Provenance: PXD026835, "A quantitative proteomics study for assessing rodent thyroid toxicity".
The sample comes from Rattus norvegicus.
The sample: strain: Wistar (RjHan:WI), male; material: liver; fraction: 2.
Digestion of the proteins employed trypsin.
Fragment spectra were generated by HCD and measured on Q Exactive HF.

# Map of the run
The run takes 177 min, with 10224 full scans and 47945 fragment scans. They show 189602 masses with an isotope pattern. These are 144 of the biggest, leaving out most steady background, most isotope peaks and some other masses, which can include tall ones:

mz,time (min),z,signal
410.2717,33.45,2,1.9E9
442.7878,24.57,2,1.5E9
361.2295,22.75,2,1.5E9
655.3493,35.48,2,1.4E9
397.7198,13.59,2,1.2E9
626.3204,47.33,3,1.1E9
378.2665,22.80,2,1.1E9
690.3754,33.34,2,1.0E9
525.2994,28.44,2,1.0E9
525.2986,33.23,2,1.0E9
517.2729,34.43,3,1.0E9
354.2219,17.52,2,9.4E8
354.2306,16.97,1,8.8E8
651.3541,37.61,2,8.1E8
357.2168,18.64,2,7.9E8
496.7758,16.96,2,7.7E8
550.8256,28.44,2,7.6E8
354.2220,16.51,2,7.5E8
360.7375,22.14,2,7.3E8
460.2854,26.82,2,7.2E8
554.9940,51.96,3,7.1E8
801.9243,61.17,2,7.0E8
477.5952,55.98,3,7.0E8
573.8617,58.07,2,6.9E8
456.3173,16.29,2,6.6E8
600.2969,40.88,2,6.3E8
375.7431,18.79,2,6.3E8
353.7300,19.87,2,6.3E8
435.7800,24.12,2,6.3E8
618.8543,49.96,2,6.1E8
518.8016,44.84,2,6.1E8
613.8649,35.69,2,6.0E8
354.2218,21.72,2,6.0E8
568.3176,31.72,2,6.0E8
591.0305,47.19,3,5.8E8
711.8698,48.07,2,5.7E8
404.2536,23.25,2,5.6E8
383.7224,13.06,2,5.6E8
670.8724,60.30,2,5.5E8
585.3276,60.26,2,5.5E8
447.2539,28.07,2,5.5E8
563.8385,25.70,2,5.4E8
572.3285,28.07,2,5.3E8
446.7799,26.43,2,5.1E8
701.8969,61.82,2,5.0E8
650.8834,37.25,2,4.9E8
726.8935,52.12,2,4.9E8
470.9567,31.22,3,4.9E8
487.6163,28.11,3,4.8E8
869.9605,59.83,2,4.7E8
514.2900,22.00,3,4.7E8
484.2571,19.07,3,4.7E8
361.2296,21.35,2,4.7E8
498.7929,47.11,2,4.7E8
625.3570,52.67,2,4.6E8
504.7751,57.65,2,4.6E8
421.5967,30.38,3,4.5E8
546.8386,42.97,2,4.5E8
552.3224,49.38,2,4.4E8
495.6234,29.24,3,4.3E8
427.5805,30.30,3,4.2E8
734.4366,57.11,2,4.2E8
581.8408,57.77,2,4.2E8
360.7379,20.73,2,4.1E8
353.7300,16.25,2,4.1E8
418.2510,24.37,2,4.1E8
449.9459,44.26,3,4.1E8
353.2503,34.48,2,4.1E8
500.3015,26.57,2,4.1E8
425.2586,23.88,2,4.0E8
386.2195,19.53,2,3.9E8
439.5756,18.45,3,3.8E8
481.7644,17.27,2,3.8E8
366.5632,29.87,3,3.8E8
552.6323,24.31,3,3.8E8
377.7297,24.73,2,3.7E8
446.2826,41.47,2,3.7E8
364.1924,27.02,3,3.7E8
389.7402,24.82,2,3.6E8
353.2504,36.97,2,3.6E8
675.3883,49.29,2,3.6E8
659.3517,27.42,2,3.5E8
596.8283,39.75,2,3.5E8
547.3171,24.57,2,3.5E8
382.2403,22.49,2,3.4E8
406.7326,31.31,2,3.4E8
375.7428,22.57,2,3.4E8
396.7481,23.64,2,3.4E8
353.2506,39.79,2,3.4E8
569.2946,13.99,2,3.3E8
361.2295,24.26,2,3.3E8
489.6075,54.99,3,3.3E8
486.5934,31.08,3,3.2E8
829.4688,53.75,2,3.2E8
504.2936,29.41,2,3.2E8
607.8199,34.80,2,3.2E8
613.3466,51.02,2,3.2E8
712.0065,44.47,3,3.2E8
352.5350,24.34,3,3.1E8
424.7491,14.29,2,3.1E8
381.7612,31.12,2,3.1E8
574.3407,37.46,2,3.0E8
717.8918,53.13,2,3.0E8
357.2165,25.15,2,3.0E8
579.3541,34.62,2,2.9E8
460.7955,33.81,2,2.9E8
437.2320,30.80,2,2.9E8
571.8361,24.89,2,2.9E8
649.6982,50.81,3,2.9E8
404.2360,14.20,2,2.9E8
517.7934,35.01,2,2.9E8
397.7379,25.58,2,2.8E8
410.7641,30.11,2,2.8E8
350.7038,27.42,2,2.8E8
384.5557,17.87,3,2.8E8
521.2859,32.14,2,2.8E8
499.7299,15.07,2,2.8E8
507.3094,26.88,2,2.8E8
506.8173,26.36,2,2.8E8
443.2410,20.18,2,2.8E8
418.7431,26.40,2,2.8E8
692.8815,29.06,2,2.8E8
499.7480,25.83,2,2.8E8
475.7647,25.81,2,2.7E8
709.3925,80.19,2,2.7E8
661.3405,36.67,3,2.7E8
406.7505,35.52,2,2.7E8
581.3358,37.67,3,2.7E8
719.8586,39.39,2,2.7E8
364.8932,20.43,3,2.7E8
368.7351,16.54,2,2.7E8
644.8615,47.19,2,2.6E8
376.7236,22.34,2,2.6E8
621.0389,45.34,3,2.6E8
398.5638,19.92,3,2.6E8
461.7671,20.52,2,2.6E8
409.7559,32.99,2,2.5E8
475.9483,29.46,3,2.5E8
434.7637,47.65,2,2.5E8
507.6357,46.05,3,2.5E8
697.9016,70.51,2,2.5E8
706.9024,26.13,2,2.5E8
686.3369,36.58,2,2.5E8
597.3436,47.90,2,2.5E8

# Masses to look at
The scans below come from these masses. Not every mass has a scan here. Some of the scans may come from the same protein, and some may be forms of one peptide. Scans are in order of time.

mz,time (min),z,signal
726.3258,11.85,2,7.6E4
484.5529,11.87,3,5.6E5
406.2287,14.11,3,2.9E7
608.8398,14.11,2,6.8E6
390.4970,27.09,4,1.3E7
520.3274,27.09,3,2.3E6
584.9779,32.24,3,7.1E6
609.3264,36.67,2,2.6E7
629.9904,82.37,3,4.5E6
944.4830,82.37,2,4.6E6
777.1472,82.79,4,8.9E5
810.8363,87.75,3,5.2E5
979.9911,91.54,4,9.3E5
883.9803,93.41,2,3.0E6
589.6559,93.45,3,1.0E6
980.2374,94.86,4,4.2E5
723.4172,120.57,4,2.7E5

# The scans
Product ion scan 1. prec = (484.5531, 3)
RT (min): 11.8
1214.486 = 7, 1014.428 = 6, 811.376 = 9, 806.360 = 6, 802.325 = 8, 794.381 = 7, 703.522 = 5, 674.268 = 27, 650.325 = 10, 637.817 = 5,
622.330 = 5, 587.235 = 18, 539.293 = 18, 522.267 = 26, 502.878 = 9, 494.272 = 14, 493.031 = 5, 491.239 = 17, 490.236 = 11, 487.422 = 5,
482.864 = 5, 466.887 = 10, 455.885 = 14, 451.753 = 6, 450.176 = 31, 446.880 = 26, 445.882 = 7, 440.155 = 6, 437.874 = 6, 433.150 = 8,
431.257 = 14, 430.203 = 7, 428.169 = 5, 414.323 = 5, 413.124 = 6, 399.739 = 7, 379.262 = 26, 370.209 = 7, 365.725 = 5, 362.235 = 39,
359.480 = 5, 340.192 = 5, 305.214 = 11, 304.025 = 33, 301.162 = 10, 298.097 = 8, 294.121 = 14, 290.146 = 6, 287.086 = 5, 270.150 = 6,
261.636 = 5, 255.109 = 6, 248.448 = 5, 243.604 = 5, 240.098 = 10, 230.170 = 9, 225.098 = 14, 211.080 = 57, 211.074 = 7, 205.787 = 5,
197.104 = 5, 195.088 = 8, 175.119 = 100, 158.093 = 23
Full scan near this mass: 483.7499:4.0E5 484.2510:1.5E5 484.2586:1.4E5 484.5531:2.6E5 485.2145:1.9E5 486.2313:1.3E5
Best match: (+304.21)-GC(+57.02)QQSHC(+57.02)DR, 99%
Interpreted peaks:
158.093 → y1-NH3
175.119 → y1
197.104 → internal-SH-CO
225.098 → internal-SH
290.146 → y2
294.121 → y4^2+
298.097 → internal-HC(+57.02)
305.214 → tag ion
362.235 → b1
413.124 → internal-HC(+57.02)D
433.150 → y3-NH3
450.176 → y3
494.272 → a2
522.267 → b2
587.235 → y4
622.330 → a3
650.325 → b3
674.268 → y5
802.325 → y6

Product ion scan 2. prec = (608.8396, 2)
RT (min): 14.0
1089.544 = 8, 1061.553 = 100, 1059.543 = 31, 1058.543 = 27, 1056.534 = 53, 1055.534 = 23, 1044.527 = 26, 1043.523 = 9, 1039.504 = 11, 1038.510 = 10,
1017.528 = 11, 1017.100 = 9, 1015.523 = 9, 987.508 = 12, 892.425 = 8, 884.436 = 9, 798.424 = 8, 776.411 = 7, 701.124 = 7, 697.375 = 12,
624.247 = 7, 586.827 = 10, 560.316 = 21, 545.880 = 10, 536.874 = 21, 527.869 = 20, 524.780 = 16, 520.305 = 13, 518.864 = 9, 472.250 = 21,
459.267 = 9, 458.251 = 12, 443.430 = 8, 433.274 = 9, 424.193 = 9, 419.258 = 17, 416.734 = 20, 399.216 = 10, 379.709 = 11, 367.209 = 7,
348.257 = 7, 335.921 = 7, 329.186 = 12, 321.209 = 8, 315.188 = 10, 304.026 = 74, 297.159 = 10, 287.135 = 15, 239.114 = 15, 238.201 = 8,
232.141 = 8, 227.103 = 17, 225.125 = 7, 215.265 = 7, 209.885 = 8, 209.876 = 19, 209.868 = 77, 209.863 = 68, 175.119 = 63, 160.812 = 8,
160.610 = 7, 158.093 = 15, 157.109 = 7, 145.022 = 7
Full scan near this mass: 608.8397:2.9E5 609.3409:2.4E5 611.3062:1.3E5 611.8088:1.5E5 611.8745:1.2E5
Best match: (+304.21)-NTHTGQVR, 99%
Interpreted peaks:
157.109 → y1-H2O
158.093 → y1-NH3
175.119 → y1
379.709 → b4^2+
399.216 → b5-H2O^2+
419.258 → b1
459.267 → y4
472.250 → b6^2+
520.305 → b2
560.316 → y5
697.375 → y6
798.424 → y7

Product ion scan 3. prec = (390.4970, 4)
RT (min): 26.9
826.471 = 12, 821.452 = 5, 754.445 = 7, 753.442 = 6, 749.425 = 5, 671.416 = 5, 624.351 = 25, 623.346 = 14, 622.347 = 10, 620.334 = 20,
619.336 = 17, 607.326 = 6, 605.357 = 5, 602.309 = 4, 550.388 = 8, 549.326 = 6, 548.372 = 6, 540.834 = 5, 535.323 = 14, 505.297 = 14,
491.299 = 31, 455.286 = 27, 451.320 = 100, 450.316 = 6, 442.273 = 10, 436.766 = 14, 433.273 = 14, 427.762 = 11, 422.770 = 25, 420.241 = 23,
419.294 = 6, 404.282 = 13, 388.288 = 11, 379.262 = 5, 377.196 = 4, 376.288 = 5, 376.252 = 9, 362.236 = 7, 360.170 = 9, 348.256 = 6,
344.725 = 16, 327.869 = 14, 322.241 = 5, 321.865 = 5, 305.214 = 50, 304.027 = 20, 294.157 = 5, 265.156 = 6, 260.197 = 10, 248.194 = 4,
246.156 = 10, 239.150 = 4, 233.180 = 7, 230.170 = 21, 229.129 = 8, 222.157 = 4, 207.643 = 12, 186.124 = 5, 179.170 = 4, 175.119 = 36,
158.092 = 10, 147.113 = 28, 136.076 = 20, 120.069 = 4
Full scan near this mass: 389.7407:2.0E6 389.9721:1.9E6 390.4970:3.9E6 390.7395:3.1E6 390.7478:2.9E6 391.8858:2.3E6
Best match: (+304.21)-QVRPSHVK(+304.21), 99%
Interpreted peaks:
305.214 → tag ion
344.725 → b3^2+
427.762 → b5-H2O^2+
433.273 → b1
436.766 → b5^2+
451.320 → y1
505.297 → b6^2+
550.388 → y2
671.416 → b3-NH3

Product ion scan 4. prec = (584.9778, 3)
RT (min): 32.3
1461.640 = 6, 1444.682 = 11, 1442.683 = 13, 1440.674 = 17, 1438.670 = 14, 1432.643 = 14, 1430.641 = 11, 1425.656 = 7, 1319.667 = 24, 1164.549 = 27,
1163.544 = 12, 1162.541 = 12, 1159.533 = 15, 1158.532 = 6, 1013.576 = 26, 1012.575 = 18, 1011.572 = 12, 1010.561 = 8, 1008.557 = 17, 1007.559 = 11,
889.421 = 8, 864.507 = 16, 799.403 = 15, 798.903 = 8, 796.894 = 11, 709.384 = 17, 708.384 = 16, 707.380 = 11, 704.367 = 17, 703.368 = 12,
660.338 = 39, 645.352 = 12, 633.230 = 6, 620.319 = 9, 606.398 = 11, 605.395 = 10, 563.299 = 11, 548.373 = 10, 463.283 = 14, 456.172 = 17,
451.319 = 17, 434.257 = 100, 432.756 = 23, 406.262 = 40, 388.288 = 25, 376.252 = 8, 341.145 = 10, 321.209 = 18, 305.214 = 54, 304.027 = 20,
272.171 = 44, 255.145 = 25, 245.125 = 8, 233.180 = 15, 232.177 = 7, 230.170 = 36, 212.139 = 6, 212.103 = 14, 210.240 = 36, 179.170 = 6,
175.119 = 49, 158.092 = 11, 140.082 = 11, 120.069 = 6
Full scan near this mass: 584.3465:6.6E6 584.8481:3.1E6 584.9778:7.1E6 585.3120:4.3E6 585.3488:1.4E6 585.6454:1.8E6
Best match: (+304.21)-EPNEDC(+57.02)K(+304.21)PR, 99%
Interpreted peaks:
158.092 → y1-NH3
175.119 → y1
255.145 → y2-NH3
272.171 → y2
305.214 → tag ion
341.145 → internal-PNE
406.262 → a1
432.756 → y4^2+
434.257 → b1
456.172 → internal-PNED
645.352 → b3
660.338 → y8^2+
864.507 → y4
889.421 → b5
1319.667 → y8

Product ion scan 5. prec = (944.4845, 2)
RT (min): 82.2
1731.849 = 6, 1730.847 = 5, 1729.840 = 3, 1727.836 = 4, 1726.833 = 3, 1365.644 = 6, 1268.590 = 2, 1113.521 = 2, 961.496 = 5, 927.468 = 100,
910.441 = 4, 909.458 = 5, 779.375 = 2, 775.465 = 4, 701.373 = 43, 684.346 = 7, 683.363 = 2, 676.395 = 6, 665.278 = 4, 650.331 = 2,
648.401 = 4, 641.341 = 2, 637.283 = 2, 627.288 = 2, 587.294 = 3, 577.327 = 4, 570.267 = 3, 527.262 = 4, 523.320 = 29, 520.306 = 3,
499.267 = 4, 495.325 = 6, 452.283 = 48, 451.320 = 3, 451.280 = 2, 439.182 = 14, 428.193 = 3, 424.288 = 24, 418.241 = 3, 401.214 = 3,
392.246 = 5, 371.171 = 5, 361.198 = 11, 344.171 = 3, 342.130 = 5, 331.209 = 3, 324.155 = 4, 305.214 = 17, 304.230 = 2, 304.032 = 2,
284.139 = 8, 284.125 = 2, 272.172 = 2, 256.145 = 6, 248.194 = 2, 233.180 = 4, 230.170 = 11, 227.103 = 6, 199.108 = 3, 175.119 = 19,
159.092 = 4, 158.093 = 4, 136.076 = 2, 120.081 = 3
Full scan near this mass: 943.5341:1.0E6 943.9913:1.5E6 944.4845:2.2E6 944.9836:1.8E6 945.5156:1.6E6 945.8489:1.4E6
Best match: (+304.21)-FAPPEDPEPWSGVR, 99%
Interpreted peaks:
120.081 → imm(F)
158.093 → y1-NH3
159.092 → imm(W)
175.119 → y1
199.108 → internal-PE-CO
227.103 → internal-PE
256.145 → internal-PW-CO
284.139 → internal-PW
305.214 → tag ion
324.155 → internal-PPE
331.209 → y3
342.130 → internal-PED
371.171 → internal-PWS
401.214 → y4-NH3
418.241 → y4
424.288 → a1
428.193 → internal-PWSG
439.182 → internal-PPED
452.283 → b1
495.325 → a2
523.320 → b2
527.262 → internal-PWSGV
587.294 → y5-NH3
665.278 → internal-PPEDPE
683.363 → y6-H2O
684.346 → y6-NH3
701.373 → y6
909.458 → y8-H2O
910.441 → y8-NH3
927.468 → y8
961.496 → b6
1268.590 → y11
1365.644 → y12

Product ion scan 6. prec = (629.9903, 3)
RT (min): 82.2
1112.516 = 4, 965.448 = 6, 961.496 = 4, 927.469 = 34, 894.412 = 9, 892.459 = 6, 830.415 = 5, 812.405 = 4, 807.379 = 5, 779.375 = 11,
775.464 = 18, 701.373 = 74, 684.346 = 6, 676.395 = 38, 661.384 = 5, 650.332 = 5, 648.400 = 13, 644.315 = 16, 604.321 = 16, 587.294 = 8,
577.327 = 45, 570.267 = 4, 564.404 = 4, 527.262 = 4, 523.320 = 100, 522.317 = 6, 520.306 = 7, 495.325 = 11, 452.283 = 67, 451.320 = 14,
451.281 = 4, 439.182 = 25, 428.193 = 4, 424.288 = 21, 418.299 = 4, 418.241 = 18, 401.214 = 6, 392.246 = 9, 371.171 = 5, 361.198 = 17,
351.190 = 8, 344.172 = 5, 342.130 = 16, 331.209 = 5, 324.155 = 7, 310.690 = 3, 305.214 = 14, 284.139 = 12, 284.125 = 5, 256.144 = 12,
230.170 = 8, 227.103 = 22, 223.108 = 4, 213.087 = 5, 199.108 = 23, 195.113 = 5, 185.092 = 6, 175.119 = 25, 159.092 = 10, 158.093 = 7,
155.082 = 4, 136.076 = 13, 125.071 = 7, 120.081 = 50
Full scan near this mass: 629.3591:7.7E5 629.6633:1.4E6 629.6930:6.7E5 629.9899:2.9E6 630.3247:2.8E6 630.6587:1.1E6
The same neutral mass as scan 5, in a different charge state and at about the same time. The peaks in common include scan 5's b1, b2, b6, y1, y3, y4, y6 and y8.
Best match: (+304.21)-FAPPEDPEPWSGVR, 99%
Interpreted peaks:
120.081 → imm(F)
158.093 → y1-NH3
159.092 → imm(W)
175.119 → y1
185.092 → internal-DP-CO
195.113 → internal-PP
199.108 → internal-PE-CO
213.087 → internal-DP
227.103 → internal-PE
256.144 → internal-PW-CO
284.139 → internal-PW
305.214 → tag ion
324.155 → internal-PPE
331.209 → y3
342.130 → internal-PED
351.190 → y6^2+
371.171 → internal-PWS
401.214 → y4-NH3
418.241 → y4
424.288 → a1
428.193 → internal-PWSG
439.182 → internal-PPED
452.283 → b1
495.325 → a2
523.320 → b2
527.262 → internal-PWSGV
587.294 → y5-NH3
604.321 → y5
684.346 → y6-NH3
701.373 → y6
812.405 → y7-H2O
830.415 → y7
927.469 → y8
961.496 → b6

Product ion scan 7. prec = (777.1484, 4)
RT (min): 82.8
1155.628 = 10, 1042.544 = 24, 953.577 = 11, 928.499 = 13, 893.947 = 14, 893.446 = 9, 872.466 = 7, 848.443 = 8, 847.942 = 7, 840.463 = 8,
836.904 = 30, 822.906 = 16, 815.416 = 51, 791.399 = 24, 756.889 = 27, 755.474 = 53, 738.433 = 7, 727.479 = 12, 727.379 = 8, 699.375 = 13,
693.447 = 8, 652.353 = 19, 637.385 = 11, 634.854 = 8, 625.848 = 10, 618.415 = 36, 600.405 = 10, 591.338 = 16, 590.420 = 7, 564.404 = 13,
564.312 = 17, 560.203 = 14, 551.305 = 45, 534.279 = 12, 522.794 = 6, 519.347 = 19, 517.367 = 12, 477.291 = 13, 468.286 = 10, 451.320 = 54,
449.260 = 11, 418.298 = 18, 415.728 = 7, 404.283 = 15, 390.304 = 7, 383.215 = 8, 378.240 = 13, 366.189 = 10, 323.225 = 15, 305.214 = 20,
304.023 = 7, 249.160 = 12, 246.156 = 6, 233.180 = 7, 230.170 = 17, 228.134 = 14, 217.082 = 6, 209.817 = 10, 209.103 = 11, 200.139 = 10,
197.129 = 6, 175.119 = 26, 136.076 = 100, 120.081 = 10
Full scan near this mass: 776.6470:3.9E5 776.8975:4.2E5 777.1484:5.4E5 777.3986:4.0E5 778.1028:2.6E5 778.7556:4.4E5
Best match: (+304.21)-LTVHPTPMSEDC(+57.02)LYLNIYTPAHAR selected as M+2, 99%
Interpreted peaks:
136.076 → imm(Y)
175.119 → y1
200.139 → internal-LN-CO
209.103 → internal-AH
217.082 → internal-SE
228.134 → internal-LN
246.156 → y2
305.214 → tag ion
366.189 → y3-NH3
378.240 → b4^2+
383.215 → y3
390.304 → a1
418.298 → b1
468.286 → b6-H2O^2+
477.291 → b6^2+
519.347 → b2
534.279 → y5-NH3
551.305 → y5
560.203 → internal-PMSED
590.420 → a3
591.338 → b8^2+
600.405 → b3-H2O
618.415 → b3
625.848 → b9-H2O^2+
634.854 → b9^2+
652.353 → y6
699.375 → b10^2+
727.479 → a4
755.474 → b4
756.889 → b11^2+
815.416 → y7
836.904 → b12^2+
893.446 → b13^2+
893.947 → b13^2+ 13C
928.499 → y8
953.577 → b6
1042.544 → y9
1155.628 → y10

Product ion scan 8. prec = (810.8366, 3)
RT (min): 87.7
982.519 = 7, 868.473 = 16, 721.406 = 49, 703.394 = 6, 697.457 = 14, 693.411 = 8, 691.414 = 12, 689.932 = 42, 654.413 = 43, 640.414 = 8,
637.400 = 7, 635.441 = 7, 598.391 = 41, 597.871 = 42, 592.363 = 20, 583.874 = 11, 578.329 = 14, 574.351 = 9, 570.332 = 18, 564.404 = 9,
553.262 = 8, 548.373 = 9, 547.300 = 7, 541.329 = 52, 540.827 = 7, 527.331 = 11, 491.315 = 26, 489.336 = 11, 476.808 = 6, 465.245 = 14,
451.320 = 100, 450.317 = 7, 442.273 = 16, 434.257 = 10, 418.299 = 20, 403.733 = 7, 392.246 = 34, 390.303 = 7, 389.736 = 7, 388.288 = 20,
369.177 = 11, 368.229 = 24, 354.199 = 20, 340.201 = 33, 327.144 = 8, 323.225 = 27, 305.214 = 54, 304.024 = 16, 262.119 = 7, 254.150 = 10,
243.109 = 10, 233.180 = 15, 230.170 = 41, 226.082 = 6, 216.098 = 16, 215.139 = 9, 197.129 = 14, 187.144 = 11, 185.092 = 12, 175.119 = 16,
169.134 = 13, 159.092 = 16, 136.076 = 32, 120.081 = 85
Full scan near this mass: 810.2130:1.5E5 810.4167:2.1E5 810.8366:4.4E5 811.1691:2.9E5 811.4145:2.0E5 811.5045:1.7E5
Best match: (+304.21)-SK(+304.21)QEILAINQVFK(+304.21), 99%
Interpreted peaks:
120.081 → imm(F)
305.214 → tag ion
392.246 → b1
451.320 → y1
476.808 → b3^2+
541.329 → b4^2+
597.871 → b5^2+
598.391 → y2
654.413 → b6^2+
689.932 → b7^2+
697.457 → y3

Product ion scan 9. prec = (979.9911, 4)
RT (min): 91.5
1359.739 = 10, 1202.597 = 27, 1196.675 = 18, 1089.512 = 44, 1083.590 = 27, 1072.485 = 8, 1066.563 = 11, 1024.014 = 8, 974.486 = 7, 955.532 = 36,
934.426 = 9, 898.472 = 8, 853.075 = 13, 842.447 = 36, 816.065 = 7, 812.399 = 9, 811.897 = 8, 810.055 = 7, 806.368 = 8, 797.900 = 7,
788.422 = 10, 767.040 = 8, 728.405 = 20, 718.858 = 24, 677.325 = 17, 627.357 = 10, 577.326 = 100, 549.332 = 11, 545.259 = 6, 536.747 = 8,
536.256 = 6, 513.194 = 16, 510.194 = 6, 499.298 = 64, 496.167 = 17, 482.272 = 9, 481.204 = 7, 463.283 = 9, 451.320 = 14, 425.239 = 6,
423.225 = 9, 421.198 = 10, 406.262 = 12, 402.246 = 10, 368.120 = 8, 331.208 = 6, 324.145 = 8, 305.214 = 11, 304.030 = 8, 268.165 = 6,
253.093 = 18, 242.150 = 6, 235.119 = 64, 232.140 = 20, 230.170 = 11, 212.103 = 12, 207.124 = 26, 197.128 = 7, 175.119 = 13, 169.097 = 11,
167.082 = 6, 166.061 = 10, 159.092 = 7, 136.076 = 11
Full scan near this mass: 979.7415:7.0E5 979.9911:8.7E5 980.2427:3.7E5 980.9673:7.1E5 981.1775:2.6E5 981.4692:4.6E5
Best match: (+304.21)-TGNPNGEDLPHWPVLDHDEQYLQLNTQPAVGR selected as M+2, 98%
Interpreted peaks:
136.076 → imm(Y)
159.092 → imm(W)
169.097 → internal-PA
175.119 → y1
197.128 → internal-PV
207.124 → internal-PH-CO
212.103 → internal-NP
232.140 → y2
235.119 → internal-PH
242.150 → internal-LQ
253.093 → internal-DH
268.165 → internal-PAV
305.214 → tag ion
324.145 → internal-HW
331.208 → y3
368.120 → internal-DHD
402.246 → y4
406.262 → b1
421.198 → internal-PHW
425.239 → internal-PVLD
463.283 → b2
481.204 → internal-LDHD
482.272 → y5-NH3
499.298 → y5
510.194 → internal-HDEQ
513.194 → internal-PNGED
549.332 → a3
577.326 → b3
627.357 → y6
677.325 → internal-PVLDHD
718.858 → b11^2+
728.405 → y7
767.040 → b18^3+
788.422 → b5
810.055 → b19^3+
811.897 → b12^2+
812.399 → b12^2+ 13C
842.447 → y8
955.532 → y9
974.486 → b7
1024.014 → b16^2+
1066.563 → y10-NH3
1072.485 → b8-NH3
1083.590 → y10
1089.512 → b8
1196.675 → y11
1202.597 → b9
1359.739 → y12

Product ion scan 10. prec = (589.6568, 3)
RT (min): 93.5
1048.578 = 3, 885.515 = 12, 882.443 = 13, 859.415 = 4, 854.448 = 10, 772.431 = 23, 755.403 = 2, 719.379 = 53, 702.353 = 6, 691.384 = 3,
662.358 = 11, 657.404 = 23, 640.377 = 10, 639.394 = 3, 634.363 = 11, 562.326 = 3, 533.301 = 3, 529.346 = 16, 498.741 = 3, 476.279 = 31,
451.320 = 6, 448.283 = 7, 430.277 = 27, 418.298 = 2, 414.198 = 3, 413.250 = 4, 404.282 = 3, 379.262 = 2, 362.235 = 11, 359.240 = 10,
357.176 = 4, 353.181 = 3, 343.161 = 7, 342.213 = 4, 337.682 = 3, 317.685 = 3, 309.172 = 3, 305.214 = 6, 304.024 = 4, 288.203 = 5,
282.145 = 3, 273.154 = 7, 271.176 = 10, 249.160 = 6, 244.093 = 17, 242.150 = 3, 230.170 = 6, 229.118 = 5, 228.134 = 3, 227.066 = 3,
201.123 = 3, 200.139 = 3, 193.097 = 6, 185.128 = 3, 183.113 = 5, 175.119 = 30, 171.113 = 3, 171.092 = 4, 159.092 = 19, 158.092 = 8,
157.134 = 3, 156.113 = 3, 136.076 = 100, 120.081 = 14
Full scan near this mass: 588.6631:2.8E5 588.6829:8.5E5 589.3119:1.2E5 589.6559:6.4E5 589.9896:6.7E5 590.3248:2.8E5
Best match: (+304.21)-GNWGYLDQVAALR, 99%
Interpreted peaks:
136.076 → imm(Y)
157.134 → internal-AL-CO
158.092 → y1-NH3
159.092 → imm(W)
171.113 → internal-VA
175.119 → y1
185.128 → internal-AL
200.139 → internal-QV-CO
201.123 → internal-LD-CO
228.134 → internal-QV
229.118 → internal-LD
242.150 → internal-VAA
244.093 → internal-DQ
271.176 → y2-NH3
288.203 → y2
305.214 → tag ion
342.213 → y3-NH3
343.161 → internal-DQV
357.176 → internal-LDQ
359.240 → y3
362.235 → b1
413.250 → y4-NH3
414.198 → internal-DQVA
430.277 → y4
448.283 → a2
476.279 → b2
529.346 → y5
634.363 → a3
640.377 → y6-NH3
657.404 → y6
662.358 → b3
691.384 → a4
702.353 → b4-NH3
719.379 → b4
755.403 → y7-NH3
772.431 → y7
854.448 → a5
882.443 → b5
885.515 → y8
1048.578 → y9

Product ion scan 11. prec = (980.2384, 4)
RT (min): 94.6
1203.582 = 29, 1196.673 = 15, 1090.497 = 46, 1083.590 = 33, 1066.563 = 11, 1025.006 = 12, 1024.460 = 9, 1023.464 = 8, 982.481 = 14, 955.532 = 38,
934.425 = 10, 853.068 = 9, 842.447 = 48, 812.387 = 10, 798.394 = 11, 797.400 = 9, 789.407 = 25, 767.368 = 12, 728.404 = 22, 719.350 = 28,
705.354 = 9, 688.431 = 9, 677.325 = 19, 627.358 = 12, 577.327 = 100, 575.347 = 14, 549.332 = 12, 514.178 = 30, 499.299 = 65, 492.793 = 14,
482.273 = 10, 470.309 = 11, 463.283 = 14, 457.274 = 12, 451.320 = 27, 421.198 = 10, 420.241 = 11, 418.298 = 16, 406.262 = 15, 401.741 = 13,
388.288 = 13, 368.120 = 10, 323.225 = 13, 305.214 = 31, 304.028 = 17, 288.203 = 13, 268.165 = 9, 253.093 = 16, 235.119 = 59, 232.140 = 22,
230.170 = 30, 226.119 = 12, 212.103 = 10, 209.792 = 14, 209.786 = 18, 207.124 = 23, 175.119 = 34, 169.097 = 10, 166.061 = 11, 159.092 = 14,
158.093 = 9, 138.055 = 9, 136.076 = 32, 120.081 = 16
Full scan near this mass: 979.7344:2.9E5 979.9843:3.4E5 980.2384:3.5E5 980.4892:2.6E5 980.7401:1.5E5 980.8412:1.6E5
Best match: (+304.21)-TGNPN(+0.98)GEDLPHWPVLDHDEQYLQLNTQPAVGR selected as M+2, 90%
Interpreted peaks:
136.076 → imm(Y)
158.093 → y1-NH3
159.092 → imm(W)
169.097 → internal-PA
175.119 → y1
207.124 → internal-PH-CO
212.103 → internal-NP
226.119 → internal-QP
232.140 → y2
235.119 → internal-PH
253.093 → internal-DH
268.165 → internal-PAV
305.214 → tag ion
368.120 → internal-DHD
406.262 → b1
421.198 → internal-PHW
463.283 → b2
482.273 → y5-NH3
499.299 → y5
514.178 → internal-PN(+0.98)GED
549.332 → a3
577.327 → b3
627.358 → y6
677.325 → internal-PVLDHD
719.350 → b11^2+
728.404 → y7
767.368 → b18^3+
789.407 → b5
812.387 → b12^2+
842.447 → y8
853.068 → b20^3+
955.532 → y9
1066.563 → y10-NH3
1083.590 → y10
1090.497 → b8
1196.673 → y11
1203.582 → b9

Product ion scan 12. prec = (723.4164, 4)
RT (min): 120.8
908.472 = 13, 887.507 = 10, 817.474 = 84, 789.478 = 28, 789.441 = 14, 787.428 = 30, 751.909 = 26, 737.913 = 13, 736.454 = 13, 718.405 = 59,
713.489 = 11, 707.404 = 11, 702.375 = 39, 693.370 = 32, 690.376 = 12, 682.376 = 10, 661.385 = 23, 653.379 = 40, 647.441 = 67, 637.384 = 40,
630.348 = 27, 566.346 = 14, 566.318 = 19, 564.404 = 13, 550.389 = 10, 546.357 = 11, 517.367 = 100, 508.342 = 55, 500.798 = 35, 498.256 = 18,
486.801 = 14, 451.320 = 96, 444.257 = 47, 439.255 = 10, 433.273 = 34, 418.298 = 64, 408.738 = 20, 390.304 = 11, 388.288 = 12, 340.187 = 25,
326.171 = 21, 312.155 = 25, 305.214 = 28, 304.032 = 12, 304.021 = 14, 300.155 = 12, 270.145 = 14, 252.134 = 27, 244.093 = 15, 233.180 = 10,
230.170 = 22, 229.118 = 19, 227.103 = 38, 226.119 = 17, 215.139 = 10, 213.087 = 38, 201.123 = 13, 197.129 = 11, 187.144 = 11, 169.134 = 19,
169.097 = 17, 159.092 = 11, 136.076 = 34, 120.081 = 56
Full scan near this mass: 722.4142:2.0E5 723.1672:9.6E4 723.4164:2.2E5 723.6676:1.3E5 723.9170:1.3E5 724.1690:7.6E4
Best match: (+304.21)-GLFHGAIMQSGVALLPDLISDK(+304.21), 98%
Interpreted peaks:
120.081 → imm(F)
305.214 → tag ion
326.171 → internal-LPD
408.738 → b5^2+
439.255 → internal-LLPD
444.257 → b6^2+
451.320 → y1
500.798 → b7^2+
566.318 → b8^2+
566.346 → y2
630.348 → b9^2+
653.379 → y3
693.370 → b11-H2O^2+
702.375 → b11^2+
751.909 → b12^2+
787.428 → b13^2+
887.507 → b6

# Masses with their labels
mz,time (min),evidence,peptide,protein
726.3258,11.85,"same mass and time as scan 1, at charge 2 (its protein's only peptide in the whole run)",(+304.21)-GC(+57.02)QQSHC(+57.02)DR,Zc3hav1 (rests on one peptide)
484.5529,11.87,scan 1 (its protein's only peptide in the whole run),(+304.21)-GC(+57.02)QQSHC(+57.02)DR,Zc3hav1 (rests on one peptide)
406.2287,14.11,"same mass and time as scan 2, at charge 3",(+304.21)-NTHTGQVR,Ces2a (or a close relative)
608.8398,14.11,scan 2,(+304.21)-NTHTGQVR,Ces2a (or a close relative)
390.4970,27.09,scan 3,(+304.21)-QVRPSHVK(+304.21),Ces2a
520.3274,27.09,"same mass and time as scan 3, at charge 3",(+304.21)-QVRPSHVK(+304.21),Ces2a
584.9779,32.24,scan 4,(+304.21)-EPNEDC(+57.02)K(+304.21)PR,Ctnnd1
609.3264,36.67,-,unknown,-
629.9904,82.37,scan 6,(+304.21)-FAPPEDPEPWSGVR,Ces2a (or a close relative)
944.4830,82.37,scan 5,(+304.21)-FAPPEDPEPWSGVR,Ces2a (or a close relative)
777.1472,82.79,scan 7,(+304.21)-LTVHPTPMSEDC(+57.02)LYLNIYTPAHAR selected as M+2,Ces2a
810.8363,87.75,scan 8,(+304.21)-SK(+304.21)QEILAINQVFK(+304.21),Ces2a
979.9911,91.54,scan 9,(+304.21)-TGNPNGEDLPHWPVLDHDEQYLQLNTQPAVGR selected as M+2,Ces2a
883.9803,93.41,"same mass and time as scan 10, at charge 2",(+304.21)-GNWGYLDQVAALR,Ces2a (or a close relative)
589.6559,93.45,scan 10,(+304.21)-GNWGYLDQVAALR,Ces2a (or a close relative)
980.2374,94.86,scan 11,(+304.21)-TGNPN(+0.98)GEDLPHWPVLDHDEQYLQLNTQPAVGR selected as M+2,Ces2a
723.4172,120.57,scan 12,(+304.21)-GLFHGAIMQSGVALLPDLISDK(+304.21),Ces2a

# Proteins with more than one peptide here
- Scans 2, 3, 5, 6, 7, 8, 9, 10, 11 and 12: 8 peptides of Pyrethroid hydrolase Ces2a (Ces2a, Q8K3R0). These scans cover residues 35-42, 73-86, 111-134, 193-205, 244-265, 295-307, 446-453 and 496-527 of its 558 residues. 3 of the peptides could also come from a close relative.